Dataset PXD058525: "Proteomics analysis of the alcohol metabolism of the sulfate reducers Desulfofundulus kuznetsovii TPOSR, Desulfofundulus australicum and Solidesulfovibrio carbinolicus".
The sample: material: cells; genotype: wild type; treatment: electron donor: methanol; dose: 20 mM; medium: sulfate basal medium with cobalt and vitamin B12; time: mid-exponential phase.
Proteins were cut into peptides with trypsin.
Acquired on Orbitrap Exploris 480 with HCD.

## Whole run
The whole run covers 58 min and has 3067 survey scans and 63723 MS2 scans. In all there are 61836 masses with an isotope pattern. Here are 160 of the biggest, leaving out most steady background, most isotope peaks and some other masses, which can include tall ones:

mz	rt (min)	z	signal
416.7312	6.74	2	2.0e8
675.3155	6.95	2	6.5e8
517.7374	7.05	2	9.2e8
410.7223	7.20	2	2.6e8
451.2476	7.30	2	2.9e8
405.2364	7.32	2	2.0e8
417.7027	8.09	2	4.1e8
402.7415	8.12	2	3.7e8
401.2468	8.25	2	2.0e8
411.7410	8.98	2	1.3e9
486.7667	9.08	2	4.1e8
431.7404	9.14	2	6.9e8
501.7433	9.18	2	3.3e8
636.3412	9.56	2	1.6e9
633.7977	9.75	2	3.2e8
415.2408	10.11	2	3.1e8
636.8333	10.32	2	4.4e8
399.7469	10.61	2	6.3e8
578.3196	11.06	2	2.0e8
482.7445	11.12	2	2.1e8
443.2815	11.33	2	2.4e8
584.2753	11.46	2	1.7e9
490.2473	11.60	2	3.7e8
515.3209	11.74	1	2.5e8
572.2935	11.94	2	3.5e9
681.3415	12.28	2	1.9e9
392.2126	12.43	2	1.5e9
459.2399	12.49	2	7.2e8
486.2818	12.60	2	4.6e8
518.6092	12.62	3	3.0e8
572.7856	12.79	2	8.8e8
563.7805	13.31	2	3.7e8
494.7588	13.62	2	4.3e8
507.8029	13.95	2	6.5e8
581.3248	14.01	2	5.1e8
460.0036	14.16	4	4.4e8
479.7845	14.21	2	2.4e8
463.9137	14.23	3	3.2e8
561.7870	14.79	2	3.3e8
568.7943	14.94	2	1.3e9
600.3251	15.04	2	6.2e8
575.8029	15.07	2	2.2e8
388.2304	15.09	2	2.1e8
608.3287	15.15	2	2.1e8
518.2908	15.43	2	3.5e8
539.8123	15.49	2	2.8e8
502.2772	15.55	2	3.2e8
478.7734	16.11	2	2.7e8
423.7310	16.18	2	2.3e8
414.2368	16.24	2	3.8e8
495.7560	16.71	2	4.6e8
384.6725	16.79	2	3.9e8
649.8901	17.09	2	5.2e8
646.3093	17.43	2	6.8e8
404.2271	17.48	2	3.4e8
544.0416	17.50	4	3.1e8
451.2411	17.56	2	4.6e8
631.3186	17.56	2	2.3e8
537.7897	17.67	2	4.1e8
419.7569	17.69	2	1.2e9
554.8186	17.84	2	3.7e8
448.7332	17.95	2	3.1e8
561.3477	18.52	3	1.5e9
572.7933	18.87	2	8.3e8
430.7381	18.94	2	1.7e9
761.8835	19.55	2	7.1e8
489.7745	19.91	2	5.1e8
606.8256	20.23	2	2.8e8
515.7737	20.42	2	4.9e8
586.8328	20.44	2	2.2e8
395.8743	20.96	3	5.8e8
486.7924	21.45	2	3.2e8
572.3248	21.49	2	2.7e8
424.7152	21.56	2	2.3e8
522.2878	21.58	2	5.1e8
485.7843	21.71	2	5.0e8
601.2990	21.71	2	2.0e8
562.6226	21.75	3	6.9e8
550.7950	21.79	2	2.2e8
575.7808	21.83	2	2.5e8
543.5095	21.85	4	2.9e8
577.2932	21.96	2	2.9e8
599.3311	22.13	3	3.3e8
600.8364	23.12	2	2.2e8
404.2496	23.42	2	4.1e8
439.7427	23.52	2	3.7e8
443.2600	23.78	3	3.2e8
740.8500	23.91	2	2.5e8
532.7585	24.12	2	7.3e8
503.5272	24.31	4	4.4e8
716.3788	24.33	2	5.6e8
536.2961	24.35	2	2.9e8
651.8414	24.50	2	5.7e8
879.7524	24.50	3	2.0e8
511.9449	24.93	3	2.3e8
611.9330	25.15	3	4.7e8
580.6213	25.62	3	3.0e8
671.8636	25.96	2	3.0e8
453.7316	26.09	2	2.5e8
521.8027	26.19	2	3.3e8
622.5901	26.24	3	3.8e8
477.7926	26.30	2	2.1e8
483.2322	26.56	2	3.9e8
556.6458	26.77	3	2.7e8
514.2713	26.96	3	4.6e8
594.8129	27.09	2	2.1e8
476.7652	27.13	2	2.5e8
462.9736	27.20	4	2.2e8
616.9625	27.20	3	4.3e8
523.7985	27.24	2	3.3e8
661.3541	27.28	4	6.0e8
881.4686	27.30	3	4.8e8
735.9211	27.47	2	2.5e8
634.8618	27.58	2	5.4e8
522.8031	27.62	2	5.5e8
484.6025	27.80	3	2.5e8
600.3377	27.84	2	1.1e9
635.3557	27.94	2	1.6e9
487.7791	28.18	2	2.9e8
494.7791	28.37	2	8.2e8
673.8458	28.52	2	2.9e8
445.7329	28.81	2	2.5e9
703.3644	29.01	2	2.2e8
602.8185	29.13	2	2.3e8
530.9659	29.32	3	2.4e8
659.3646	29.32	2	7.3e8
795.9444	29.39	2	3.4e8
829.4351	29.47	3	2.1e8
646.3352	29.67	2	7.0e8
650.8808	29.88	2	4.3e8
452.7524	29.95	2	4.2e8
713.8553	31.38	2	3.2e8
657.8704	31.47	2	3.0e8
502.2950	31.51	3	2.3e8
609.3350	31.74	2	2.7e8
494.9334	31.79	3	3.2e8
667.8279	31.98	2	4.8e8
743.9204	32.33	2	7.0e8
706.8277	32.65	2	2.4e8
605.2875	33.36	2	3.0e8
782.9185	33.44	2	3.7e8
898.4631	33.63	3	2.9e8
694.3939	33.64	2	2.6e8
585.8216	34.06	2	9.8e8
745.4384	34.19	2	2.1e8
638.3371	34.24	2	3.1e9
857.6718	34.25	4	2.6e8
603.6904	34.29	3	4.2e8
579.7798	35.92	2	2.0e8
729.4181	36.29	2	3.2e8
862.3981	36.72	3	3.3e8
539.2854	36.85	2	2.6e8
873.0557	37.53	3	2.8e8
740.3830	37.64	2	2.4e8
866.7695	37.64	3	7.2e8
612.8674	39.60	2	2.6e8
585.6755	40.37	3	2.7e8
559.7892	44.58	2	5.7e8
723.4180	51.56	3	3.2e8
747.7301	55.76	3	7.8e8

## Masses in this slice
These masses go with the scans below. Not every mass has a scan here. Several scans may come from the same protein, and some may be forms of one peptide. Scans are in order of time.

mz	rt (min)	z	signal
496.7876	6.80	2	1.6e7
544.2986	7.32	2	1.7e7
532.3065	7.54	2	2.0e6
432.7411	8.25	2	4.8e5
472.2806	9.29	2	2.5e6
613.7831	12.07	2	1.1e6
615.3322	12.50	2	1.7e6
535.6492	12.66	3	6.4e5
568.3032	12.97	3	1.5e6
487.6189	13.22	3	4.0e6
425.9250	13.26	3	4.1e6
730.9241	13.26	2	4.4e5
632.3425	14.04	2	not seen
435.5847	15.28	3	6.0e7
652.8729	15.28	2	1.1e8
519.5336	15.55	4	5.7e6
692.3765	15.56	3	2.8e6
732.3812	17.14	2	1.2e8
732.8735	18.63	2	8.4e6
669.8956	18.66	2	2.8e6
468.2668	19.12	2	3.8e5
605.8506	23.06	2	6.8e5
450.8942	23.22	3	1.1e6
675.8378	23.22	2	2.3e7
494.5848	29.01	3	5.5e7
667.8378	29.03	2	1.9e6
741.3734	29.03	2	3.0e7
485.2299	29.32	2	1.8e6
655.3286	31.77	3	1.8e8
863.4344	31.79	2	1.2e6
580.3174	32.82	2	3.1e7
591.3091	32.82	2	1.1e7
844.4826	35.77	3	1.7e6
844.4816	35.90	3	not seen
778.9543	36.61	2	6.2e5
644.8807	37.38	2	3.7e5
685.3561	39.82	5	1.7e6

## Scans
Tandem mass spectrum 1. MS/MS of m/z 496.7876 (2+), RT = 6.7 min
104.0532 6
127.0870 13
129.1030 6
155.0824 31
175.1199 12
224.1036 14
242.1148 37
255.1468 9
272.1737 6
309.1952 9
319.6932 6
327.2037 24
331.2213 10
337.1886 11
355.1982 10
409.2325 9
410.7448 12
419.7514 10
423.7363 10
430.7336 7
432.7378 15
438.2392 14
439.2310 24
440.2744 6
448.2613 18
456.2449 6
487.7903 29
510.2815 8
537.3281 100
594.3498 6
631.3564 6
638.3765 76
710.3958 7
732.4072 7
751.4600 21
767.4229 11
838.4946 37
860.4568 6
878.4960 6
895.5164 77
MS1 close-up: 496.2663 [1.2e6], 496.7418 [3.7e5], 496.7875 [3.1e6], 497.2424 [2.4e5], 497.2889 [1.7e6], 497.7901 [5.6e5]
Peak identities: 440.27 = y3; 537.33 = y4; 638.38 = y5; 319.69 = y5^2; 751.46 = y6; 838.49 = y7; 419.75 = y7^2; 895.52 = y8; 448.26 = y8^2; 155.08 = b2; 242.11 = b3; 355.20 = b4; 456.24 = b5; 423.74 = b8^2; 129.10 = y1-18; 410.74 = y7-18^2; 878.50 = y8-17; 224.10 = b3-18; 337.19 = b4-18; 438.24 = b5-18; 127.09 = a2; 327.20 = a4
Peptide candidates:
1. PGSITPHRK, very high, 99%
Source protein: Elongation factor Tu (tuf, A0A4P6HN18, Solidesulfovibrio carbinolicus)

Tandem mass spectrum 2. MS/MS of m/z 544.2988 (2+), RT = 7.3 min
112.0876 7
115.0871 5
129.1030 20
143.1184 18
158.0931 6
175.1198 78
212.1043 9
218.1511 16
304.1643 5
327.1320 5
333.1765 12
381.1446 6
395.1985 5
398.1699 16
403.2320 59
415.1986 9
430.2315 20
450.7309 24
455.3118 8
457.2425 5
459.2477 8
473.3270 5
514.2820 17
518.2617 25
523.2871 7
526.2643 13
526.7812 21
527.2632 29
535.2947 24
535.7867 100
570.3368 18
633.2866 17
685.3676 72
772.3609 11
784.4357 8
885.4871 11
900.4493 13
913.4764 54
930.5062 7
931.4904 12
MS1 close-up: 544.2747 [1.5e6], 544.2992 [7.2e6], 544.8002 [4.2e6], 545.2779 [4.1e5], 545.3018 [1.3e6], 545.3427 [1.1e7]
Peak identities: 175.12 = y1; 304.16 = y2; 403.23 = y3; 518.26 = y4; 633.29 = y5; 395.20 = y6^2; 459.25 = y7^2; 455.31 = b4; 570.34 = b5; 685.37 = b6; 784.44 = b7; 913.48 = b8; 457.24 = b8^2; 158.09 = y1-17; 772.36 = y6-17; 450.73 = y7-17^2; 143.12 = a2; 885.49 = a8; 535.29 = p-18^2; 535.79 = p-17^2; 112.09 = R-17 immonium
Peptide candidates:
1. GIKRDDVER, very high, 99%
Source protein: Elongation factor Tu (tuf, A0A4P6HN18, Solidesulfovibrio carbinolicus)

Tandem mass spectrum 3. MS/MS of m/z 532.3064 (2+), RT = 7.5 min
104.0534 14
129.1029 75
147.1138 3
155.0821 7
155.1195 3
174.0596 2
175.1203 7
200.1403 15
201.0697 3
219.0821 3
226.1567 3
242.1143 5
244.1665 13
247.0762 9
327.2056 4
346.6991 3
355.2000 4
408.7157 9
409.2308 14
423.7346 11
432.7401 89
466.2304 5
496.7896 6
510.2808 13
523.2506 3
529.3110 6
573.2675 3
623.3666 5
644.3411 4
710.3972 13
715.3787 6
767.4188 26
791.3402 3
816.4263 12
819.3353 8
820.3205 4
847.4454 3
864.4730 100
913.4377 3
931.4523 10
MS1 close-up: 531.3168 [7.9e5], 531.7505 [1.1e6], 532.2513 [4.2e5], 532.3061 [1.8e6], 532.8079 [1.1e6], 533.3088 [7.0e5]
Peak identities: 175.12 = y1; 409.23 = y3; 510.28 = y4; 623.37 = y5; 710.40 = y6; 767.42 = y7; 864.47 = y8; 432.74 = y8^2; 496.79 = y9^2; 200.14 = b2; 346.70 = y6-18^2; 847.45 = y8-17; 423.73 = y8-18^2; 155.08 = int(PG); 226.16 = int(KP); 242.11 = int(PGS); 355.20 = int(PGSI)
Peptide candidates:
1. AKPGSITPHR, very high, 99%
Source protein: Elongation factor Tu (tuf, A0A4P6HN18, Solidesulfovibrio carbinolicus)

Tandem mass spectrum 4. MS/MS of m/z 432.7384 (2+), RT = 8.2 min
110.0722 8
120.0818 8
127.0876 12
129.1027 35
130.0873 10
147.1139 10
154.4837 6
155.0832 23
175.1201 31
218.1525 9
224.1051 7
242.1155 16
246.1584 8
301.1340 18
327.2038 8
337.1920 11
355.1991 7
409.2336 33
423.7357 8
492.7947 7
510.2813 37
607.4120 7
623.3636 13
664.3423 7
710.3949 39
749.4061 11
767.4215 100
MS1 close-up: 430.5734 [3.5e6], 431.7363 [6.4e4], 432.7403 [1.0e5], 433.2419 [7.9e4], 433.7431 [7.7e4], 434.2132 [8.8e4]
Against scan 1, this peptide measures about 128.10 Da lighter. Shared peaks include that scan's b2, b3 and b4. Moved by the same mass: scan 1's y4 to 409.23 (y3 here), y5 to 510.28 (y4 here), y6 to 623.36 (y5 here), y7 to 710.39 (y6 here), y8 to 767.42 (y7 here).
Peak identities: 175.12 = y1; 409.23 = y3; 510.28 = y4; 623.36 = y5; 710.39 = y6; 767.42 = y7; 155.08 = b2; 242.12 = b3; 355.20 = b4; 749.41 = y7-18; 224.11 = b3-18; 337.19 = b4-18; 127.09 = a2; 327.20 = a4; 423.74 = p-18^2; 110.07 = H immonium
Peptide candidates:
1. PGSITPHR, very high, 99%
Source protein: Elongation factor Tu (tuf, A0A4P6HN18, Solidesulfovibrio carbinolicus)

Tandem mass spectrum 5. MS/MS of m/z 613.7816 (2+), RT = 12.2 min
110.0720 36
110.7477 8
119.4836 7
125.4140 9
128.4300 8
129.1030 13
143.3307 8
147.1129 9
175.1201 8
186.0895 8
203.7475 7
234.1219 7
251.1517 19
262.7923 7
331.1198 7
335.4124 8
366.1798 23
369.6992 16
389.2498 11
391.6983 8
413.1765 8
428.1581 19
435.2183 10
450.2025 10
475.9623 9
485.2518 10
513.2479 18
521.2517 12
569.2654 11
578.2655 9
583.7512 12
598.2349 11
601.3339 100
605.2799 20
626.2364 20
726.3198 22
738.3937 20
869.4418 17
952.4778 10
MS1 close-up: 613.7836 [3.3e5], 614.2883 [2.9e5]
Peak identities: 175.12 = y1; 389.25 = y3; 601.33 = y5; 738.39 = y6; 369.70 = y6^2; 869.44 = y7; 435.22 = y7^2; 521.25 = y9^2; 578.27 = y10^2; 186.09 = b2; 626.24 = b6; 569.27 = y10-18^2; 605.28 = p-17^2; 110.07 = H immonium
Peptide candidates:
1. ANGDMHPDTLR, high, 90%
Source protein: Peptidoglycan-binding protein (C3Y92_10180, A0A4P6HK37, Solidesulfovibrio carbinolicus)

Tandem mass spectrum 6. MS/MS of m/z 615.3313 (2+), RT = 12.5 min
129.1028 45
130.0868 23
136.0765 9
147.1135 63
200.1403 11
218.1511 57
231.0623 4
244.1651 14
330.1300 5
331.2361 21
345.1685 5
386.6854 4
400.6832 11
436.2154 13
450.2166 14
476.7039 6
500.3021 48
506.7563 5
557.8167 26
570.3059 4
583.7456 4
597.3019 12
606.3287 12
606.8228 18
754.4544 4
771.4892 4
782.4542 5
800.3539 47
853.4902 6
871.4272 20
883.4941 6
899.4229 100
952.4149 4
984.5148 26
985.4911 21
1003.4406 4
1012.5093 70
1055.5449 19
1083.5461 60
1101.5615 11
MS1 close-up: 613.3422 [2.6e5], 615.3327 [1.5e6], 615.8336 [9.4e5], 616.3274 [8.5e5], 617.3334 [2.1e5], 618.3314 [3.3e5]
Peak identities: 147.11 = y1; 218.15 = y2; 331.24 = y3; 771.49 = y7; 500.30 = y9^2; 557.82 = y10^2; 231.06 = b2; 330.13 = b3; 800.35 = b7; 400.68 = b7^2; 899.42 = b8; 450.22 = b8^2; 1012.51 = b9; 506.76 = b9^2; 1083.55 = b10; 129.10 = y1-18; 130.09 = y1-17; 200.14 = y2-18; 754.45 = y7-17; 883.49 = y8-17; 871.43 = a8; 984.51 = a9; 606.33 = p-18^2; 606.82 = p-17^2
Peptide candidates:
1. DDVERGQVLAK, very high, 99%
Source protein: Elongation factor Tu (tuf, A0A4P6HN18, Solidesulfovibrio carbinolicus)

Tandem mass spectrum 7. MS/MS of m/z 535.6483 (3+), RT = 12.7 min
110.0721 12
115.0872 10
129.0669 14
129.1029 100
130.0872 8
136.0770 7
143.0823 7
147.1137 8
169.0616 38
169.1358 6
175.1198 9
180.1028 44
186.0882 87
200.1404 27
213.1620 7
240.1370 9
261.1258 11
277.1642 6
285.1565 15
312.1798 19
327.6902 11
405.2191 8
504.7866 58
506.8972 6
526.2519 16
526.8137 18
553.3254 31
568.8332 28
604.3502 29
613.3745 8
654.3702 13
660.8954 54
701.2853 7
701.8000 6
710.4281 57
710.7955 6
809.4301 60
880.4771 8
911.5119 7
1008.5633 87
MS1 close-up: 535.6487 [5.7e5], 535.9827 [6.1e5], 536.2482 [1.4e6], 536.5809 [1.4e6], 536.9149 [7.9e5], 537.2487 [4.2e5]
Peak identities: 147.11 = y1; 553.33 = y4; 277.16 = y4^2; 654.37 = y5; 327.69 = y5^2; 911.51 = y8; 1008.56 = y9; 504.79 = y9^2; 568.83 = y10^2; 604.35 = y11^2; 660.90 = y12^2; 710.43 = y13^2; 186.09 = b2; 285.16 = b3; 526.81 = b11^2; 129.10 = y1-18; 130.09 = y1-17; 169.06 = b2-17; 200.14 = int(AK); 213.16 = int(VL); 110.07 = H immonium
Peptide candidates:
1. GQVLAKPGSITPH[+15.9949]RK, low, 55%
2. GQVLAKPGSITP[+15.9949]HRK, very low, 20%
Source protein: Elongation factor Tu (tuf, A0A4P6HN18, Solidesulfovibrio carbinolicus), if the peptide is right

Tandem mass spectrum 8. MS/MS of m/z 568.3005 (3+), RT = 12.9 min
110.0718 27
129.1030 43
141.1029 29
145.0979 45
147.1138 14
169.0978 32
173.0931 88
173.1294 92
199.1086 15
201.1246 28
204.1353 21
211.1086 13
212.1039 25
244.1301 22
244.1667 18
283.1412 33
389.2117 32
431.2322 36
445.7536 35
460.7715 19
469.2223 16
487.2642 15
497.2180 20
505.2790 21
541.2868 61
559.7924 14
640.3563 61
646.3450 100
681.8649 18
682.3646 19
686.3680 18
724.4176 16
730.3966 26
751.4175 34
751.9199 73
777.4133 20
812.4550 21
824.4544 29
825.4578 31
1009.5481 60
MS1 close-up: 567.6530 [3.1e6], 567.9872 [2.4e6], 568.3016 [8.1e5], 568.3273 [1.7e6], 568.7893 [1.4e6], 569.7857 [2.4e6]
Peak identities: 147.11 = y1; 204.14 = y2; 825.46 = y8; 1009.55 = y10; 505.28 = y10^2; 646.35 = y13^2; 681.86 = y14^2; 730.40 = y15^2; 487.26 = y15^3; 173.09 = b2; 244.13 = b3; 129.10 = y1-18; 145.10 = a2; 283.14 = int(APN); 682.36 = y14^2 iso1
Peptide candidates:
1. TAAPAPNAPSPVRPGDGK, high, 90%
Source protein: Peptidoglycan-binding protein (C3Y92_10180, A0A4P6HK37, Solidesulfovibrio carbinolicus)
Looks chimeric with: MDLHVTAHGR (2+), giving 497.22 = b4; 541.29 = y5; 640.36 = y6; 777.41 = y7

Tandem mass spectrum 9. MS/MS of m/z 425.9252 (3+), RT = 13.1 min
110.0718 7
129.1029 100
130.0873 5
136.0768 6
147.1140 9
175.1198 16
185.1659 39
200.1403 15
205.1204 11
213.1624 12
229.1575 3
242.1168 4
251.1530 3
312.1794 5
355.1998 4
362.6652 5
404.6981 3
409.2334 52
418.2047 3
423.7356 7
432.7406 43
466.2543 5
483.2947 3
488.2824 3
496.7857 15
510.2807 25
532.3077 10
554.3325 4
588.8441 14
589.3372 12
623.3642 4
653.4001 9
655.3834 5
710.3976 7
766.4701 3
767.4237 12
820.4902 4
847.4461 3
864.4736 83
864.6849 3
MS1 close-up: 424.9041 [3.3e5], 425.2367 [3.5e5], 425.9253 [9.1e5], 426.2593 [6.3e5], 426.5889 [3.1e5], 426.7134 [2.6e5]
Compared with scan 3, the neutral mass is about 212.16 Da heavier. The peaks in common include that scan's y3, y4, y5, y6, y7, y8, y8^2 and y9^2.
Peak identities: 175.12 = y1; 312.18 = y2; 409.23 = y3; 205.12 = y3^2; 510.28 = y4; 623.36 = y5; 710.40 = y6; 767.42 = y7; 864.47 = y8; 432.74 = y8^2; 496.79 = y9^2; 532.31 = y10^2; 588.84 = y11^2; 213.16 = b2; 653.40 = b7; 847.45 = y8-17; 423.74 = y8-18^2; 185.17 = a2; 200.14 = int(AK); 242.12 = int(PGS); 355.20 = int(PGSI); 110.07 = H immonium
Peptide candidates:
1. VLAKPGSITPHR, very high, 99%
Source protein: Elongation factor Tu (tuf, A0A4P6HN18, Solidesulfovibrio carbinolicus)

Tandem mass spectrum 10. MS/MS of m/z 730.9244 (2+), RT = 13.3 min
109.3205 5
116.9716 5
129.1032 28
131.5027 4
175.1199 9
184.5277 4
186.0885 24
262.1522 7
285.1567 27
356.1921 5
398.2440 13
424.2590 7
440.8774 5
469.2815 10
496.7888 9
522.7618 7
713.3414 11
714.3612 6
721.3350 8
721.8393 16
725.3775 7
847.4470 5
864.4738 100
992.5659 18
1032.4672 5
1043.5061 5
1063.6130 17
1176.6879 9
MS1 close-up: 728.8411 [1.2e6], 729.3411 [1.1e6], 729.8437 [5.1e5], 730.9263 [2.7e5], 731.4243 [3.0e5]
Compared with scan 9, this peptide measures about 185.08 Da heavier. The two peak together, so the shorter may have broken off the longer in the ion source. The peaks in common include scan 9's y1, y8 and y9^2. Shifted by that mass: scan 9's b2 to 398.24 (b4 here).
Peak identities: 175.12 = y1; 864.47 = y8; 992.57 = y9; 496.79 = y9^2; 1063.61 = y10; 1176.69 = y11; 186.09 = b2; 285.16 = b3; 398.24 = b4; 469.28 = b5; 847.45 = y8-17
Peptide candidates:
1. GQVLAKPGSITPHR, high, 90%
Source protein: Elongation factor Tu (tuf, A0A4P6HN18, Solidesulfovibrio carbinolicus)

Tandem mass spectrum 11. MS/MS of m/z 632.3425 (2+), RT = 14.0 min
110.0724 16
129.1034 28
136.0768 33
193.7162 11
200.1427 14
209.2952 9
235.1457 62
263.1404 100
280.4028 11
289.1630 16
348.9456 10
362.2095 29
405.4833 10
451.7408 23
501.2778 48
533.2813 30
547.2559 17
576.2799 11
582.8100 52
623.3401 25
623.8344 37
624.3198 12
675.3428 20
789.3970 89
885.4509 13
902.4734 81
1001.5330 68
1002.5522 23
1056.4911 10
Peak identities: 289.16 = y3; 547.26 = y5; 675.34 = y6; 789.40 = y7; 902.47 = y8; 451.74 = y8^2; 1001.53 = y9; 501.28 = y9^2; 582.81 = y10^2; 263.14 = b2; 362.21 = b3; 885.45 = y8-17; 235.15 = a2; 623.34 = p-18^2; 623.83 = p-17^2; 136.08 = Y immonium
Peptide candidates:
1. VYVLNKEEGGR, very high, 99%
Source protein: Elongation factor Tu (tuf, A0A4P6HN18, Solidesulfovibrio carbinolicus)

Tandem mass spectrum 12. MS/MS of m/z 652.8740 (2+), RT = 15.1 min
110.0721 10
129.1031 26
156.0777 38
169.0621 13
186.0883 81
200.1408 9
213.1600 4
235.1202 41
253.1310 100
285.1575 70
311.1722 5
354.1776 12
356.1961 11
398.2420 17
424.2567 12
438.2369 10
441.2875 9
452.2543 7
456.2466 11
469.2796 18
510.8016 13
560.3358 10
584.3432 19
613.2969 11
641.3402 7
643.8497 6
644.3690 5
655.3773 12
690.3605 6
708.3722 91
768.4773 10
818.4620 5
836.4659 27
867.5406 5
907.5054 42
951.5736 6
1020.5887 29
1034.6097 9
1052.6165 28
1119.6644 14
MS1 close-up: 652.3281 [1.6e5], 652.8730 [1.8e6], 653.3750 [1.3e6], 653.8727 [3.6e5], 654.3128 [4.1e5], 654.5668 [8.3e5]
Relative to scan 10, the neutral mass is about 156.10 Da lighter. Recurring here: scan 10's b2, b3, b4 and b5. Moved by the same mass: scan 10's y8 to 708.37 (y7 here), y9 to 836.47 (y8 here), y10 to 907.51 (y9 here), y11 to 1020.59 (y10 here).
Peak identities: 156.08 = y1; 253.13 = y2; 354.18 = y3; 708.37 = y7; 836.47 = y8; 907.51 = y9; 1020.59 = y10; 510.80 = y10^2; 1119.66 = y11; 560.34 = y11^2; 186.09 = b2; 285.16 = b3; 398.24 = b4; 469.28 = b5; 951.57 = b10; 1052.62 = b11; 235.12 = y2-18; 690.36 = y7-18; 818.46 = y8-18; 169.06 = b2-17; 452.25 = b5-17; 1034.61 = b11-18; 441.29 = a5; 200.14 = int(AK); 213.16 = int(VL); 456.25 = int(PGSIT); 110.07 = H immonium
Peptide candidates:
1. GQVLAKPGSITPH, very high, 99%
Source protein: Elongation factor Tu (tuf, A0A4P6HN18, Solidesulfovibrio carbinolicus)

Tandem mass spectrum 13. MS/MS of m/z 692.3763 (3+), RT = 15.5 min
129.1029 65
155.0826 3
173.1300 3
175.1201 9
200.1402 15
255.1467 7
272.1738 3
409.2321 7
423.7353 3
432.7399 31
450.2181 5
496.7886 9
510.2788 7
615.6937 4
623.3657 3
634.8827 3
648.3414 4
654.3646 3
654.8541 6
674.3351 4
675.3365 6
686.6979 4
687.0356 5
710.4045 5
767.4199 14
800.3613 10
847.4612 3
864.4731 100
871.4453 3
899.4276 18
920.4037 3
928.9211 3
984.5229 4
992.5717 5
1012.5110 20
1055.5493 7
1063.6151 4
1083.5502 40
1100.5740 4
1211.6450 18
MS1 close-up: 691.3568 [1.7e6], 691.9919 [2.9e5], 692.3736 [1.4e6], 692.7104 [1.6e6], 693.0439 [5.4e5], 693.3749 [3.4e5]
Relative to scan 10, this peptide measures about 614.27 Da heavier. Recurring here: scan 10's y1, y8, y9, y9^2 and y10. Moved by the same mass: that scan's b2 to 800.36 (b7 here), b3 to 899.43 (b8 here), b4 to 1012.51 (b9 here), b5 to 1083.55 (b10 here).
Peak identities: 175.12 = y1; 409.23 = y3; 510.28 = y4; 623.37 = y5; 710.40 = y6; 767.42 = y7; 864.47 = y8; 432.74 = y8^2; 992.57 = y9; 496.79 = y9^2; 1063.62 = y10; 615.69 = y17^3; 800.36 = b7; 899.43 = b8; 450.22 = b8^2; 1012.51 = b9; 1083.55 = b10; 1211.65 = b11; 654.85 = b12^2; 423.74 = y8-18^2; 984.52 = a9; 1055.55 = a10; 686.70 = p-17^3; 155.08 = int(PG); 200.14 = int(AK); 687.04 = p-17^3 iso1
Peptide candidates:
1. DDVERGQVLAKPGSITPHR, very high, 98%
Source protein: Elongation factor Tu (tuf, A0A4P6HN18, Solidesulfovibrio carbinolicus)

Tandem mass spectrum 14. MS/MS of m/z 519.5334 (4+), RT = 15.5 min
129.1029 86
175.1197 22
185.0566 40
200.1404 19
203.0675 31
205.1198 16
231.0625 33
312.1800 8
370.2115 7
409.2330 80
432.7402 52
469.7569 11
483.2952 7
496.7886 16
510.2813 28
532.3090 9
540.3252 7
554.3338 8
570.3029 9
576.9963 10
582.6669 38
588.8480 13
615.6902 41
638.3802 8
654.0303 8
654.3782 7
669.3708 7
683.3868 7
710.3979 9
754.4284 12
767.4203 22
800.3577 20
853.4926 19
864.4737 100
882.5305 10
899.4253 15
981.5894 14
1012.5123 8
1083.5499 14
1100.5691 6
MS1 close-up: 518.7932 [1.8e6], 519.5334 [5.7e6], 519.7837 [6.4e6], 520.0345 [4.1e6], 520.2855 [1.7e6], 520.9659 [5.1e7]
Same neutral mass as scan 13, in a different charge state and at about the same time. Recurring here: scan 13's y3, y4, y6, y7, y8, y8^2, y9^2 and y17^3.
Peak identities: 175.12 = y1; 312.18 = y2; 409.23 = y3; 205.12 = y3^2; 510.28 = y4; 710.40 = y6; 767.42 = y7; 864.47 = y8; 432.74 = y8^2; 496.79 = y9^2; 532.31 = y10^2; 588.85 = y11^2; 638.38 = y12^2; 582.67 = y16^3; 615.69 = y17^3; 654.03 = y18^3; 231.06 = b2; 800.36 = b7; 899.43 = b8; 1012.51 = b9; 1083.55 = b10; 203.07 = a2; 200.14 = int(AK); 370.21 = int(KPGS)
Peptide candidates:
1. DDVERGQVLAKPGSITPHR, very high, 99%
Source protein: Elongation factor Tu (tuf, A0A4P6HN18, Solidesulfovibrio carbinolicus)

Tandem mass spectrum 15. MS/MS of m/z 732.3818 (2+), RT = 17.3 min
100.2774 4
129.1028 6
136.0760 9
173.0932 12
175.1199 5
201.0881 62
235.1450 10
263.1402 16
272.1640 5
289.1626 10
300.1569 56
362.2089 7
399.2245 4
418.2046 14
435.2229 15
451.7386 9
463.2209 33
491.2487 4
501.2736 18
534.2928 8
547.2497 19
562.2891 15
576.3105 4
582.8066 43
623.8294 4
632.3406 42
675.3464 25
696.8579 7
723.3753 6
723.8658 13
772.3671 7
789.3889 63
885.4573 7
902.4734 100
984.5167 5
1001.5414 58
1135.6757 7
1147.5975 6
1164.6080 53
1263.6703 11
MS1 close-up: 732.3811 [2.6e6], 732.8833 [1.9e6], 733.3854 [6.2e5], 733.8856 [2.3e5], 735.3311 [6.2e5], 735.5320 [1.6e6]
Relative to scan 11, this peptide measures about 200.08 Da heavier. The peaks in common include scan 11's y5, y6, y7, y8, y8^2, y9, y9^2 and y10^2. Moved by the same mass: scan 11's b2 to 463.22 (b4 here), b3 to 562.29 (b5 here).
Peak identities: 175.12 = y1; 289.16 = y3; 418.20 = y4; 547.25 = y5; 675.35 = y6; 789.39 = y7; 902.47 = y8; 451.74 = y8^2; 1001.54 = y9; 501.27 = y9^2; 1164.61 = y10; 582.81 = y10^2; 1263.67 = y11; 632.34 = y11^2; 696.86 = y12^2; 201.09 = b2; 300.16 = b3; 463.22 = b4; 562.29 = b5; 772.37 = y7-17; 984.52 = y9-17; 623.83 = y11-17^2; 173.09 = a2; 272.16 = a3; 435.22 = a4; 534.29 = a5; 723.38 = p-18^2; 723.87 = p-17^2; 235.15 = int(VY-28); 263.14 = int(VY); 362.21 = int(VYV); 491.25 = int(EVYV); 136.08 = Y immonium
Peptide candidates:
1. AEVYVLNKEEGGR, very high, 99%
Source protein: Elongation factor Tu (tuf, A0A4P6HN18, Solidesulfovibrio carbinolicus)

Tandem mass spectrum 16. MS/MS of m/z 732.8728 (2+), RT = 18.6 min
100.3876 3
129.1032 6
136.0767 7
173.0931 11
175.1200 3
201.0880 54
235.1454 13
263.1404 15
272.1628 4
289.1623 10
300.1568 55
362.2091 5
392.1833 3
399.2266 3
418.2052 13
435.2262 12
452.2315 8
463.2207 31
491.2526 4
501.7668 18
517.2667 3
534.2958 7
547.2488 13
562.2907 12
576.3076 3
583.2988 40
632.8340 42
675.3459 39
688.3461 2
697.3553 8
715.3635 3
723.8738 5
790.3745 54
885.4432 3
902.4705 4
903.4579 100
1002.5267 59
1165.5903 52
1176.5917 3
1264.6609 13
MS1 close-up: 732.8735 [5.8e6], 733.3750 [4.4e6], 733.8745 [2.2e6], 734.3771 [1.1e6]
Relative to scan 15, this peptide measures about 0.98 Da heavier. Shared peaks include that scan's b3, b4, b5, y1, y3, y4, y5 and y6. Moved by the same mass, divided by the ion's charge: that scan's y7 to 790.37, y8 to 903.46, y8^2 to 452.23, y9 to 1002.53, y9^2 to 501.77.
Peak identities: 175.12 = y1; 289.16 = y3; 418.21 = y4; 547.25 = y5; 675.35 = y6; 790.37 = y7; 903.46 = y8; 452.23 = y8^2; 1002.53 = y9; 501.77 = y9^2; 1165.59 = y10; 583.30 = y10^2; 1264.66 = y11; 632.83 = y11^2; 697.36 = y12^2; 201.09 = b2; 300.16 = b3; 463.22 = b4; 562.29 = b5; 1176.59 = b10; 885.44 = y8-18; 688.35 = y12-18^2; 173.09 = a2; 272.16 = a3; 435.23 = a4; 534.30 = a5; 723.87 = p-18^2; 235.15 = int(VY-28); 263.14 = int(VY); 362.21 = int(VYV); 392.18 = int(EVY); 491.25 = int(EVYV); 136.08 = Y immonium
Peptide candidates:
1. AEVYVLN[+0.9840]KEEGGR, very high, 99%
Source protein: Elongation factor Tu (tuf, A0A4P6HN18, Solidesulfovibrio carbinolicus)

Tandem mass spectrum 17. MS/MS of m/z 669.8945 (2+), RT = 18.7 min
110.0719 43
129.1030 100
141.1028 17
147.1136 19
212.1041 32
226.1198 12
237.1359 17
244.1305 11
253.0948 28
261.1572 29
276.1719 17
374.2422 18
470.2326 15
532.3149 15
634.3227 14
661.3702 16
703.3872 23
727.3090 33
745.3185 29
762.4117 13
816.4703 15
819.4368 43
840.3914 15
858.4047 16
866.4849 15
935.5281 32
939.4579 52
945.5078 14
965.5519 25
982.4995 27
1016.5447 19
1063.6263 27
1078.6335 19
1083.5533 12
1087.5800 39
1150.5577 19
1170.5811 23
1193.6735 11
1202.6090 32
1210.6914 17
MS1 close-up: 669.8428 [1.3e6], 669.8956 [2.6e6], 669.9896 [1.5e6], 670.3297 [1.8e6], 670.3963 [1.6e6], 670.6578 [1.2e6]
Peak identities: 147.11 = y1; 261.16 = y2; 374.24 = y3; 935.53 = y8; 1063.63 = y9; 532.31 = y9^2; 1210.69 = y10; 276.17 = b2; 866.48 = b7; 965.55 = b8; 1078.63 = b9; 129.10 = y1-18; 244.13 = y2-17; 1193.67 = y10-17
Peptide candidates:
1. KFKAEVYVLNK, very high, 99%
Source protein: Elongation factor Tu (tuf, A0A4P6HN18, Solidesulfovibrio carbinolicus)
Looks chimeric with: HDAAEIASEAVAR (2+), giving 253.09 = b2; 945.51 = y9; 1016.54 = y10; 1087.58 = y11; 1202.61 = y12

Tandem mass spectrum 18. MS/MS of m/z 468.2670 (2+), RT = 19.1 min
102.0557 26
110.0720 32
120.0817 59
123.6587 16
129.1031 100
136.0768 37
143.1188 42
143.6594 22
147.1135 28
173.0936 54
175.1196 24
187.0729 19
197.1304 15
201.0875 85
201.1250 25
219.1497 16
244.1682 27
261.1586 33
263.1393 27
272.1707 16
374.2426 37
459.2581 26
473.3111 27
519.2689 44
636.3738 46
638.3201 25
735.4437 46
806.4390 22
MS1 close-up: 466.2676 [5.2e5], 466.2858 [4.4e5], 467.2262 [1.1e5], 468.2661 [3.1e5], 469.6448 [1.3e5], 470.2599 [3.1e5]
Against scan 17, this peptide measures about 403.25 Da lighter. The peaks in common include that scan's y1, y2 and y3.
Peak identities: 147.11 = y1; 261.16 = y2; 374.24 = y3; 473.31 = y4; 636.37 = y5; 735.44 = y6; 201.09 = b2; 129.10 = y1-18; 173.09 = a2; 459.26 = p-18^2; 263.14 = int(VY); 102.06 = E immonium; 136.08 = Y immonium
Peptide candidates:
1. AEVYVLNK, very high, 99%
Source protein: Elongation factor Tu (tuf, A0A4P6HN18, Solidesulfovibrio carbinolicus)

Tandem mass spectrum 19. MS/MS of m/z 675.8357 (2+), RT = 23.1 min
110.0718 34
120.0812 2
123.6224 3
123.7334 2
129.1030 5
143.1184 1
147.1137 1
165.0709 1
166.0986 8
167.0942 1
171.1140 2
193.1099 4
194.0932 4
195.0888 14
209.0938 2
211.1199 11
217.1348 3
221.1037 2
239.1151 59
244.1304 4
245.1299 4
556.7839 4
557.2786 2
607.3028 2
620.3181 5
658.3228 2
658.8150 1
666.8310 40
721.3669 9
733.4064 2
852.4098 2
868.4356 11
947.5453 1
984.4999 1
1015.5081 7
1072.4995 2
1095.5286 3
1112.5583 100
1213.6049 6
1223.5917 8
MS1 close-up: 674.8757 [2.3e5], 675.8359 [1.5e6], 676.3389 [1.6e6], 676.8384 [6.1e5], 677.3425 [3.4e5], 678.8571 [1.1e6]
Peak identities: 244.13 = y2; 620.32 = y5; 721.37 = y6; 868.44 = y7; 1015.51 = y8; 1112.56 = y9; 556.78 = y9^2; 1213.60 = y10; 607.30 = y10^2; 239.12 = b2; 1095.53 = y9-17; 221.10 = b2-18; 211.12 = a2; 666.83 = p-18^2; 217.13 = int(PF-28); 245.13 = int(PF); 110.07 = H immonium; 120.08 = F immonium
Peptide candidates:
1. HTPFFTGYRPQ, very high, 99%
Source protein: Elongation factor Tu (tuf, A0A4P6HN18, Solidesulfovibrio carbinolicus)

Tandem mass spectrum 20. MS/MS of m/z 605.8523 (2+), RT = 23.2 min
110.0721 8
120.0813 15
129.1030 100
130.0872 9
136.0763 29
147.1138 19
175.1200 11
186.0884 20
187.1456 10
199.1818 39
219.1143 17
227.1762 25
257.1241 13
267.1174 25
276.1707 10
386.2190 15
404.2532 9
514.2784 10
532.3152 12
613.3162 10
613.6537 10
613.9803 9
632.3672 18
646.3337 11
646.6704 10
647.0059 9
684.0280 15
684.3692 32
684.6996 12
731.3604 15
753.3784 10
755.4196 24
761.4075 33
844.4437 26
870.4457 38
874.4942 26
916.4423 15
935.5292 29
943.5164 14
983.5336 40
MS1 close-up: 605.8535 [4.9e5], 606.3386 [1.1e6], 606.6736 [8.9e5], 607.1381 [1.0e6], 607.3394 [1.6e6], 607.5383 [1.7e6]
Compared with scan 17, the neutral mass is about 128.08 Da lighter. The peaks in common include scan 17's y1, y8 and y9^2.
Peak identities: 147.11 = y1; 935.53 = y8; 532.32 = y9^2; 276.17 = b2; 129.10 = y1-18; 130.09 = y1-17; 120.08 = F immonium; 136.08 = Y immonium
Peptide candidates:
1. FKAEVYVLNK, high, 90%
Source protein: Elongation factor Tu (tuf, A0A4P6HN18, Solidesulfovibrio carbinolicus)

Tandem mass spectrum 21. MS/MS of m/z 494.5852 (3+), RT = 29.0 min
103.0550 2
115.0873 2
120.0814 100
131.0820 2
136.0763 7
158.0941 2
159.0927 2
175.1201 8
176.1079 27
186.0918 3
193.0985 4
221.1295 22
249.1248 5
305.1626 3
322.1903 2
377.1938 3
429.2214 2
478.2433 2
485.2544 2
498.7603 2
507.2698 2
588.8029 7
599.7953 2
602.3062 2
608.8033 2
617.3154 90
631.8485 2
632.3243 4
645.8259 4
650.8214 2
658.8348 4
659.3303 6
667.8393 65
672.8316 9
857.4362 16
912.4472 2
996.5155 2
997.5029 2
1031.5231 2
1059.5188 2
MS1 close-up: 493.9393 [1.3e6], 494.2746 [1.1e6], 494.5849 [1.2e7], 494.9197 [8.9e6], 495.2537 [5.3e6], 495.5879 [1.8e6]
Peak identities: 175.12 = y1; 322.19 = y2; 485.25 = y3; 632.32 = y4; 857.44 = y6; 429.22 = y6^2; 507.27 = y7^2; 588.80 = y8^2; 617.32 = y9^2; 667.84 = y10^2; 249.12 = b2; 997.50 = b8; 158.09 = y1-17; 305.16 = y2-17; 996.52 = y7-17; 498.76 = y7-17^2; 608.80 = y9-17^2; 658.83 = y10-18^2; 659.33 = y10-17^2; 221.13 = a2; 377.19 = int(GYR); 478.24 = int(TGYR); 120.08 = F immonium; 136.08 = Y immonium
Peptide candidates:
1. FTGYRPQFYFR, very high, 99%
Source protein: Elongation factor Tu (tuf, A0A4P6HN18, Solidesulfovibrio carbinolicus)

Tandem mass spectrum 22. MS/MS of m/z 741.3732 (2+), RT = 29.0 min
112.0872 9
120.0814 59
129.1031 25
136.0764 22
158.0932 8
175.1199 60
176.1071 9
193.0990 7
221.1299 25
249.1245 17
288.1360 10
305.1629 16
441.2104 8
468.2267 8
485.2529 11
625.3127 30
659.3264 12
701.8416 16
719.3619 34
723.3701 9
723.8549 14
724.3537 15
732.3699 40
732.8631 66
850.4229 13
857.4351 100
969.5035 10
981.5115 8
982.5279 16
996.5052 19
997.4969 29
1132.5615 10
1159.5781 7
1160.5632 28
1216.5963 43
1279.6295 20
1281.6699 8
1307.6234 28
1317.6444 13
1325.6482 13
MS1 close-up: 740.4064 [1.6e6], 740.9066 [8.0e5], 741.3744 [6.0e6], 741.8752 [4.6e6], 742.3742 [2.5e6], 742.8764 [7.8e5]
Same neutral mass as scan 21, at another charge and at about the same time. The peaks in common include scan 21's b2, b8, y1, y3 and y6.
Peak identities: 175.12 = y1; 485.25 = y3; 857.44 = y6; 249.12 = b2; 625.31 = b5; 850.42 = b7; 997.50 = b8; 1160.56 = b9; 1307.62 = b10; 158.09 = y1-17; 305.16 = y2-17; 468.23 = y3-17; 996.51 = y7-17; 1159.58 = y8-17; 1216.60 = y9-17; 1317.64 = y10-17; 659.33 = y10-17^2; 288.14 = b3-18; 221.13 = a2; 969.50 = a8; 1132.56 = a9; 1279.63 = a10; 732.37 = p-18^2; 732.86 = p-17^2; 112.09 = R-17 immonium; 120.08 = F immonium; 136.08 = Y immonium
Peptide candidates:
1. FTGYRPQFYFR, very high, 99%
Source protein: Elongation factor Tu (tuf, A0A4P6HN18, Solidesulfovibrio carbinolicus)

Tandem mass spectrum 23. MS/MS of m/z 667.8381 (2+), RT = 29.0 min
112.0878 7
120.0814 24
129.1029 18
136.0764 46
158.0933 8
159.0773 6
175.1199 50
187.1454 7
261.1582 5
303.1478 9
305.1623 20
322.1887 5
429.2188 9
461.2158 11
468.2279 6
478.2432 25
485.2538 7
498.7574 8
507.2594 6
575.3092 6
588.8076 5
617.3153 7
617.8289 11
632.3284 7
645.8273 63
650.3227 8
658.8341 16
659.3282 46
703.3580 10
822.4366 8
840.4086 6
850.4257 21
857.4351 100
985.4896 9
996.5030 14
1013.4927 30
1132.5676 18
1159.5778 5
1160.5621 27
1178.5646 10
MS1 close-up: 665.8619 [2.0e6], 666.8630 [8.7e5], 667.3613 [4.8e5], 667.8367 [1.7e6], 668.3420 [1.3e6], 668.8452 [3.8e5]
Relative to scan 22, the neutral mass is about 147.07 Da lighter. The two peak together, so the shorter may have broken off the longer in the ion source. Shared peaks include that scan's y1, y3 and y6. Shifted by that mass: that scan's b5 to 478.24 (b4 here), b7 to 703.36 (b6 here), b8 to 850.43 (b7 here), b9 to 1013.49 (b8 here), b10 to 1160.56 (b9 here).
Peak identities: 175.12 = y1; 322.19 = y2; 485.25 = y3; 632.33 = y4; 857.44 = y6; 429.22 = y6^2; 588.81 = y8^2; 617.32 = y9^2; 159.08 = b2; 478.24 = b4; 703.36 = b6; 850.43 = b7; 1013.49 = b8; 1160.56 = b9; 158.09 = y1-17; 305.16 = y2-17; 468.23 = y3-17; 840.41 = y6-17; 996.50 = y7-17; 498.76 = y7-17^2; 1159.58 = y8-17; 461.22 = b4-17; 985.49 = a8; 1132.57 = a9; 658.83 = p-18^2; 659.33 = p-17^2; 112.09 = R-17 immonium; 120.08 = F immonium; 136.08 = Y immonium
Peptide candidates:
1. TGYRPQFYFR, very high, 99%
Source protein: Elongation factor Tu (tuf, A0A4P6HN18, Solidesulfovibrio carbinolicus)

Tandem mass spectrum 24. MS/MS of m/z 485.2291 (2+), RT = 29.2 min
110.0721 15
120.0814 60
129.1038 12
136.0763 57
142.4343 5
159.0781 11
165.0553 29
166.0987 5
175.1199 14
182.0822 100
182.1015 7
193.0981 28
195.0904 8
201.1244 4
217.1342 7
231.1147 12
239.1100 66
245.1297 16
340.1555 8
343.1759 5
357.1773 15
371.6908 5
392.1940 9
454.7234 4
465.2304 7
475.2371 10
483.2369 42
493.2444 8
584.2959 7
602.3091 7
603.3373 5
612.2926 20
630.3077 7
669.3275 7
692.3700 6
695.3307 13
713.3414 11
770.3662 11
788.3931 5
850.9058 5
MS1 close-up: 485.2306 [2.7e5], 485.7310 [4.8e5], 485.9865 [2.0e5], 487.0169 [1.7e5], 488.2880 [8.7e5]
Peak identities: 182.08 = y1; 340.16 = y3; 483.24 = b4; 630.31 = b5; 465.23 = b4-18; 612.29 = b5-18; 713.34 = b6-18; 357.18 = b6-18^2; 770.37 = b7-18; 602.31 = a5; 159.08 = int(TG); 217.13 = int(PF-28); 245.13 = int(PF); 493.24 = int(TPFF); 110.07 = H immonium; 120.08 = F immonium; 136.08 = Y immonium
Peptide candidates:
1. HTPFFTGY, high, 95%
Source protein: Elongation factor Tu (tuf, A0A4P6HN18, Solidesulfovibrio carbinolicus)

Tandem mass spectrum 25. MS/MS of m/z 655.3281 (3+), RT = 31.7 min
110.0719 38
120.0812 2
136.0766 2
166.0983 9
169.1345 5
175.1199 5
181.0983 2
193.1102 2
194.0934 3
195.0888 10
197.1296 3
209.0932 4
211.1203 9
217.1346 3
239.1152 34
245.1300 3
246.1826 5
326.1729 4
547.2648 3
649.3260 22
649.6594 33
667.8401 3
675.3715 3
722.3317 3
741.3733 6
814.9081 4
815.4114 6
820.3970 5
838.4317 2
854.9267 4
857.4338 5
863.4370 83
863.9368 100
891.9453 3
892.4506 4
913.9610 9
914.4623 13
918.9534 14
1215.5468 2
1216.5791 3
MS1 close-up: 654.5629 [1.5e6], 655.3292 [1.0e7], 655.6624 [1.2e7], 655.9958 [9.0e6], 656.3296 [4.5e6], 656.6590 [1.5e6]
Compared with scan 21, the neutral mass is about 482.23 Da heavier. The peaks in common include scan 21's y1, y6 and y10^2.
Peak identities: 175.12 = y1; 857.43 = y6; 667.84 = y10^2; 741.37 = y11^2; 814.91 = y12^2; 863.44 = y13^2; 913.96 = y14^2; 239.12 = b2; 854.93 = y13-17^2; 211.12 = a2; 649.33 = p-18^3; 649.66 = p-17^3; 217.13 = int(PF-28); 245.13 = int(PF); 110.07 = H immonium; 120.08 = F immonium; 136.08 = Y immonium; 815.41 = y12^2 iso1; 863.94 = y13^2 iso1; 914.46 = y14^2 iso1
Peptide candidates:
1. HTPFFTGYRPQFYFR, very high, 99%
Source protein: Elongation factor Tu (tuf, A0A4P6HN18, Solidesulfovibrio carbinolicus)
Looks chimeric with: EPVPVEVMDMYGEKDVK (3+), giving 246.18 = y2; 326.17 = b3; 675.37 = y6; 838.43 = y7; 1215.55 = y10

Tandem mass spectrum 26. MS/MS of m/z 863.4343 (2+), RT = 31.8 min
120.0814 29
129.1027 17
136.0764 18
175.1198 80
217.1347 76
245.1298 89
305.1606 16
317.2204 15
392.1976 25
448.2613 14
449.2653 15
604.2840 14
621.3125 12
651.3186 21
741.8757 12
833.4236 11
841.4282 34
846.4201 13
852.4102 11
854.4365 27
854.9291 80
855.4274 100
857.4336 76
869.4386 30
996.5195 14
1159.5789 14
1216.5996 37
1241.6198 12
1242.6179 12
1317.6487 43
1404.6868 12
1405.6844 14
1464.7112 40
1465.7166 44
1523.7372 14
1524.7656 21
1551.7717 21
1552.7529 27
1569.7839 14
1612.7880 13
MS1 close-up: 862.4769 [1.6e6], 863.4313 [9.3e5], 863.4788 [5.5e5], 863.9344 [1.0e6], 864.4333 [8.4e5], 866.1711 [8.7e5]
Relative to scan 21, the neutral mass is about 244.12 Da heavier. Recurring here: scan 21's y1 and y6. Shifted by that mass: that scan's b8 to 1241.62 (b10 here).
Peak identities: 175.12 = y1; 857.43 = y6; 245.13 = b2; 392.20 = b3; 869.44 = b7; 1241.62 = b10; 621.31 = b10^2; 1404.69 = b11; 1551.77 = b12; 305.16 = y2-17; 996.52 = y7-17; 1159.58 = y8-17; 1216.60 = y9-17; 1317.65 = y10-17; 1464.71 = y11-17; 852.41 = b7-17; 217.13 = a2; 854.44 = p-18^2; 854.93 = p-17^2; 120.08 = F immonium; 136.08 = Y immonium; 855.43 = p-17^2 iso1; 1242.62 = b10 iso1; 1405.68 = b11 iso1; 1465.72 = y11-17 iso1
Peptide candidates:
1. PFFTGYRPQFYFR, very high, 99%
Source protein: Elongation factor Tu (tuf, A0A4P6HN18, Solidesulfovibrio carbinolicus)

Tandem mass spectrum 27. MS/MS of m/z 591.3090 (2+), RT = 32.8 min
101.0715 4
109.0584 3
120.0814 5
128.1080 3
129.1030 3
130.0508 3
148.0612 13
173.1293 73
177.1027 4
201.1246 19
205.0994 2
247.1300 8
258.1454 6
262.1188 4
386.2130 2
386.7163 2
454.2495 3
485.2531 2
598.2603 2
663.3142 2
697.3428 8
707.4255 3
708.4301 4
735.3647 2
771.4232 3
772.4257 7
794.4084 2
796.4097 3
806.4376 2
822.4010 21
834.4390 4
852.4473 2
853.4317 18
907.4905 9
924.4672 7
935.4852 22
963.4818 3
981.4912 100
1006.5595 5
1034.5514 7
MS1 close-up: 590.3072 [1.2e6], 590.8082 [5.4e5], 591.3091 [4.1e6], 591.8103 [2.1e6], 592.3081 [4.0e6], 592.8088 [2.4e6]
Peak identities: 148.06 = y1; 247.13 = y2; 697.34 = y6; 796.41 = y7; 853.43 = y8; 924.47 = y9; 981.49 = y10; 201.12 = b2; 258.15 = b3; 822.40 = b9; 935.49 = b10; 1034.55 = b11; 130.05 = y1-18; 963.48 = y10-18; 173.13 = a2; 794.41 = a9; 907.49 = a10; 1006.56 = a11
Peptide candidates:
1. TVGAGVVSEIVE + a sodium ion in place of a proton (+21.982 Da) (site open), high, 90%
Source protein: Elongation factor Tu (tuf, A0A4P6HN18, Solidesulfovibrio carbinolicus)

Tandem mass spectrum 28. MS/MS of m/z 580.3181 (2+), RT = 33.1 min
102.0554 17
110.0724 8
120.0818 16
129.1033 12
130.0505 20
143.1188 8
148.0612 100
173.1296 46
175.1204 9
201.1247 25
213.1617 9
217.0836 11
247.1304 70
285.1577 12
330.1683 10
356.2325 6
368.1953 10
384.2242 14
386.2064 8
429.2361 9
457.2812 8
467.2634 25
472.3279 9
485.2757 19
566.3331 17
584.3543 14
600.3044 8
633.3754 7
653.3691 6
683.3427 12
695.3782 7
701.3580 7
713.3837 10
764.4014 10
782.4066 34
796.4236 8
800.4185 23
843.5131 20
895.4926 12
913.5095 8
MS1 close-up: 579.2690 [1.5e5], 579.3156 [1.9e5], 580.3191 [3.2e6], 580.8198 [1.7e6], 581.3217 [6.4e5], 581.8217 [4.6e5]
Compared with scan 27, the neutral mass is about 21.98 Da lighter. Recurring here: that scan's b2, y1 and y2. Moved by the same mass: that scan's b9 to 800.42, b10 to 913.51.
Peak identities: 148.06 = y1; 247.13 = y2; 201.12 = b2; 386.21 = b5; 485.28 = b6; 800.42 = b9; 913.51 = b10; 130.05 = y1-18; 368.20 = b5-18; 467.26 = b6-18; 566.33 = b7-18; 653.37 = b8-18; 782.41 = b9-18; 895.49 = b10-18; 173.13 = a2; 457.28 = a6; 213.16 = int(IV); 217.08 = int(SE); 285.16 = int(VGAG); 330.17 = int(SEI); 429.24 = int(VSEI); 102.06 = E immonium
Peptide candidates:
1. TVGAGVVSEIVE, very high, 98%
Source protein: Elongation factor Tu (tuf, A0A4P6HN18, Solidesulfovibrio carbinolicus)

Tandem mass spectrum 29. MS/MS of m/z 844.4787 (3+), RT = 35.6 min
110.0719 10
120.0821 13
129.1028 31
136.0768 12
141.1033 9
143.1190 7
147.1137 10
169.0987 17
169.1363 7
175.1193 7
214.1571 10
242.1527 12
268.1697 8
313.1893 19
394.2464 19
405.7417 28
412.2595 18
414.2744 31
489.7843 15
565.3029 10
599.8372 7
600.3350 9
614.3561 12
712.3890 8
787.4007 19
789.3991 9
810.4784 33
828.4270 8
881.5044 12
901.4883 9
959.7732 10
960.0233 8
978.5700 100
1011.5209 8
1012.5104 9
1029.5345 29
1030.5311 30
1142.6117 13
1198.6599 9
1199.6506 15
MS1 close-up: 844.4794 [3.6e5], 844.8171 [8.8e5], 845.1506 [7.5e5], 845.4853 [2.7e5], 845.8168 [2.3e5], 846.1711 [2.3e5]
Peak identities: 147.11 = y1; 414.27 = y4; 614.36 = y6; 810.48 = y8; 405.74 = y8^2; 881.50 = y9; 978.57 = y10; 489.78 = y10^2; 242.15 = b2; 313.19 = b3; 412.26 = b4; 1198.66 = b11; 599.84 = b11^2; 129.10 = y1-18; 394.25 = b4-18; 712.39 = b13-17^2; 901.49 = b17-17^2; 214.16 = a2; 141.10 = int(PA-28); 169.10 = int(PA); 268.17 = int(AVP); 565.30 = int(PAPVAE); 120.08 = F immonium; 600.34 = b11^2 iso1
Peptide candidates:
1. QLAVPFKGEEVIEIPAPVAEPAVK, high, 90%
Source protein: Peptidoglycan-binding protein (C3Y92_10180, A0A4P6HK37, Solidesulfovibrio carbinolicus)

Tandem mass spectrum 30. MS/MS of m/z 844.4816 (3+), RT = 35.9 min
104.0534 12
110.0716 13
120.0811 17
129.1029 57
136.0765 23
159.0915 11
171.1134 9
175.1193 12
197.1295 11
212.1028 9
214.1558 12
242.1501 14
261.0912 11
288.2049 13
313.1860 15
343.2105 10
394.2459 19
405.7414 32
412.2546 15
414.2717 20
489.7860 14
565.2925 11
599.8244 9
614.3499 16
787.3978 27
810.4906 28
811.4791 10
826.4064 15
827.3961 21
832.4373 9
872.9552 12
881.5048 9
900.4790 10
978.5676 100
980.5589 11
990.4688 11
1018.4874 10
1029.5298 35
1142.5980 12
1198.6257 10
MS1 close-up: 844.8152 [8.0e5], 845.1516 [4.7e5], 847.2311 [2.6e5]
Same precursor as scan 29 and at about the same time. Recurring here: scan 29's b4, b11^2, y4, y6, y8^2, y9, y10 and y10^2.
Peak identities: 414.27 = y4; 614.35 = y6; 405.74 = y8^2; 881.50 = y9; 978.57 = y10; 489.79 = y10^2; 242.15 = b2; 313.19 = b3; 412.25 = b4; 1198.63 = b11; 599.82 = b11^2; 129.10 = y1-18; 394.25 = b4-18; 214.16 = a2; 171.11 = int(AV); 197.13 = int(VP); 120.08 = F immonium
Peptide candidates:
1. QLAVPFKGEEVIEIPAPVAEPAVK, high, 90%
Source protein: Peptidoglycan-binding protein (C3Y92_10180, A0A4P6HK37, Solidesulfovibrio carbinolicus)

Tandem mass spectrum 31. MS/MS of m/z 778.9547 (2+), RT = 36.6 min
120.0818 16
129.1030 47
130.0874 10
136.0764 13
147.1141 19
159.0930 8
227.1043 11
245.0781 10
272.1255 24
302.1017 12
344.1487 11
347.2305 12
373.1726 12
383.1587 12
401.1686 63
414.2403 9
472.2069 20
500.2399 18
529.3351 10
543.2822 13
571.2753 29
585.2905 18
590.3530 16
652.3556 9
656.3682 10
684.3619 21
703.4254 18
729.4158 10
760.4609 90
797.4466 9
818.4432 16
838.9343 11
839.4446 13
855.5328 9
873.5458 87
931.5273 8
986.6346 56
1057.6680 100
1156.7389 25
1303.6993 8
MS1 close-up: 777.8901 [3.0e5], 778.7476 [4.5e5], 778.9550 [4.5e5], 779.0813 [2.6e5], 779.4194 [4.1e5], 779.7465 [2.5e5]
Peak identities: 147.11 = y1; 347.23 = y3; 590.35 = y5; 760.46 = y7; 873.55 = y8; 986.63 = y9; 1057.67 = y10; 529.34 = y10^2; 1156.74 = y11; 729.42 = y14^2; 272.13 = b3; 401.17 = b4; 500.24 = b5; 571.28 = b6; 684.36 = b7; 797.45 = b8; 656.37 = b13^2; 130.09 = y1-17; 855.53 = y8-18; 383.16 = b4-18; 129.10 = a2; 373.17 = a4; 543.28 = a6; 245.08 = int(DE); 302.10 = int(GDE); 344.15 = int(DEV); 414.24 = int(GIKD)
Peptide candidates:
1. VGDEVAIIGIKDTVK, very high, 99%
Source protein: Elongation factor Tu (tuf, A0A4P6HN18, Solidesulfovibrio carbinolicus)

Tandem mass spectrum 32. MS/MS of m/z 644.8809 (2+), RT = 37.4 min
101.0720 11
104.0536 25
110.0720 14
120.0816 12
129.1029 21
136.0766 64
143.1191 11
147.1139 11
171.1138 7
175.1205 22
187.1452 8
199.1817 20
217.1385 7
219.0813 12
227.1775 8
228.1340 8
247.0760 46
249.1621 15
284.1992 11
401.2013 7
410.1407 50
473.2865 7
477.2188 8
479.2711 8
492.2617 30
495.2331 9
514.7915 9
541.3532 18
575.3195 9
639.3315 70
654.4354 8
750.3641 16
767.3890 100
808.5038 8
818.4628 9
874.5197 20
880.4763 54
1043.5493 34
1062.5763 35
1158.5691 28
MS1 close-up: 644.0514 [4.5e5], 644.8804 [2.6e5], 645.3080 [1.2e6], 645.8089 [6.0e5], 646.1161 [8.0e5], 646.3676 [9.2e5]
Peak identities: 175.12 = y1; 541.35 = y5; 654.44 = y6; 874.52 = y8; 1062.58 = y10; 227.18 = b2; 284.20 = b3; 199.18 = a2; 104.05 = M immonium; 136.08 = Y immonium
Peptide candidates:
1. LLGMGYIPVAVR, high, 90%
Source protein: Type II secretion system F family protein (C3Y92_17040, A0A4P6HQ64, Solidesulfovibrio carbinolicus)
Looks chimeric with: MDYLQFSVMR (2+), giving 247.08 = b2; 410.14 = b3; 492.26 = y4; 639.33 = y5; 767.39 = y6; 880.48 = y7; 1043.55 = y8; 1158.57 = y9

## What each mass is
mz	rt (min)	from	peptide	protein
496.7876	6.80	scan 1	PGSITPHRK	tuf
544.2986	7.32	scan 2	GIKRDDVER	tuf
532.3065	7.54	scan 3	AKPGSITPHR	tuf
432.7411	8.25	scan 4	PGSITPHR	tuf
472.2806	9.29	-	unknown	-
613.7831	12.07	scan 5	ANGDMHPDTLR	Peptidoglycan-binding protein (A0A4P6HK37)
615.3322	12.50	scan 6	DDVERGQVLAK	tuf
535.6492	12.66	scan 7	GQVLAKPGSITPH[+15.9949]RK (uncertain)	tuf, if the peptide is right
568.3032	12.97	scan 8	TAAPAPNAPSPVRPGDGK	Peptidoglycan-binding protein (A0A4P6HK37)
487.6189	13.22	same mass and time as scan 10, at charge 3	GQVLAKPGSITPHR	tuf
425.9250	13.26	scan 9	VLAKPGSITPHR	tuf
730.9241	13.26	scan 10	GQVLAKPGSITPHR	tuf
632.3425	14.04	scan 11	VYVLNKEEGGR	tuf
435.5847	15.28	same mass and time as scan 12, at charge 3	GQVLAKPGSITPH	tuf
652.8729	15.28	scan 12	GQVLAKPGSITPH	tuf
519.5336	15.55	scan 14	DDVERGQVLAKPGSITPHR	tuf
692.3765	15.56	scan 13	DDVERGQVLAKPGSITPHR	tuf
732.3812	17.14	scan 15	AEVYVLNKEEGGR	tuf
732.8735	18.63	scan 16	AEVYVLN[+0.9840]KEEGGR	tuf
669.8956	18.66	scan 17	KFKAEVYVLNK	tuf
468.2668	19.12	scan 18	AEVYVLNK	tuf
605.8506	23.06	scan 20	FKAEVYVLNK	tuf
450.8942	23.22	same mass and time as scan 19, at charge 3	HTPFFTGYRPQ	tuf
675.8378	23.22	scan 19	HTPFFTGYRPQ	tuf
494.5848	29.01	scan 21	FTGYRPQFYFR	tuf
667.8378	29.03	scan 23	TGYRPQFYFR	tuf
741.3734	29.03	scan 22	FTGYRPQFYFR	tuf
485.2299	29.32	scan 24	HTPFFTGY	tuf
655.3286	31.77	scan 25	HTPFFTGYRPQFYFR	tuf
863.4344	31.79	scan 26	PFFTGYRPQFYFR	tuf
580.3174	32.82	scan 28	TVGAGVVSEIVE	tuf
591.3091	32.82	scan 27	TVGAGVVSEIVE, carrying a sodium ion in place of a proton (+21.982 Da) at an undetermined site	tuf
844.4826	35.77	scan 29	QLAVPFKGEEVIEIPAPVAEPAVK	Peptidoglycan-binding protein (A0A4P6HK37)
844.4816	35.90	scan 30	QLAVPFKGEEVIEIPAPVAEPAVK	Peptidoglycan-binding protein (A0A4P6HK37)
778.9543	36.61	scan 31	VGDEVAIIGIKDTVK	tuf
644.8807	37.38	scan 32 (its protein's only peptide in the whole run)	LLGMGYIPVAVR	Type II secretion system F family protein (A0A4P6HQ64) (rests on one peptide)
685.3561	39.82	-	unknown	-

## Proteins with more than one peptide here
- Scans 1, 2, 3, 4, 6, 9, 10, 11, 12, 13, 14, 15, 16, 17, 18, 19, 20, 21, 22, 23, 24, 25, 26, 27, 28 and 31: 22 peptides of Elongation factor Tu (tuf, A0A4P6HN18, Solidesulfovibrio carbinolicus). These scans cover residues 242-256, 284-337 and 386-397 of its 397 residues. Scan 7 may belong here too.
- Scans 5, 8, 29 and 30: 3 peptides of Peptidoglycan-binding protein (C3Y92_10180, A0A4P6HK37, Solidesulfovibrio carbinolicus). These scans cover residues 85-126 and 184-194 of its 205 residues.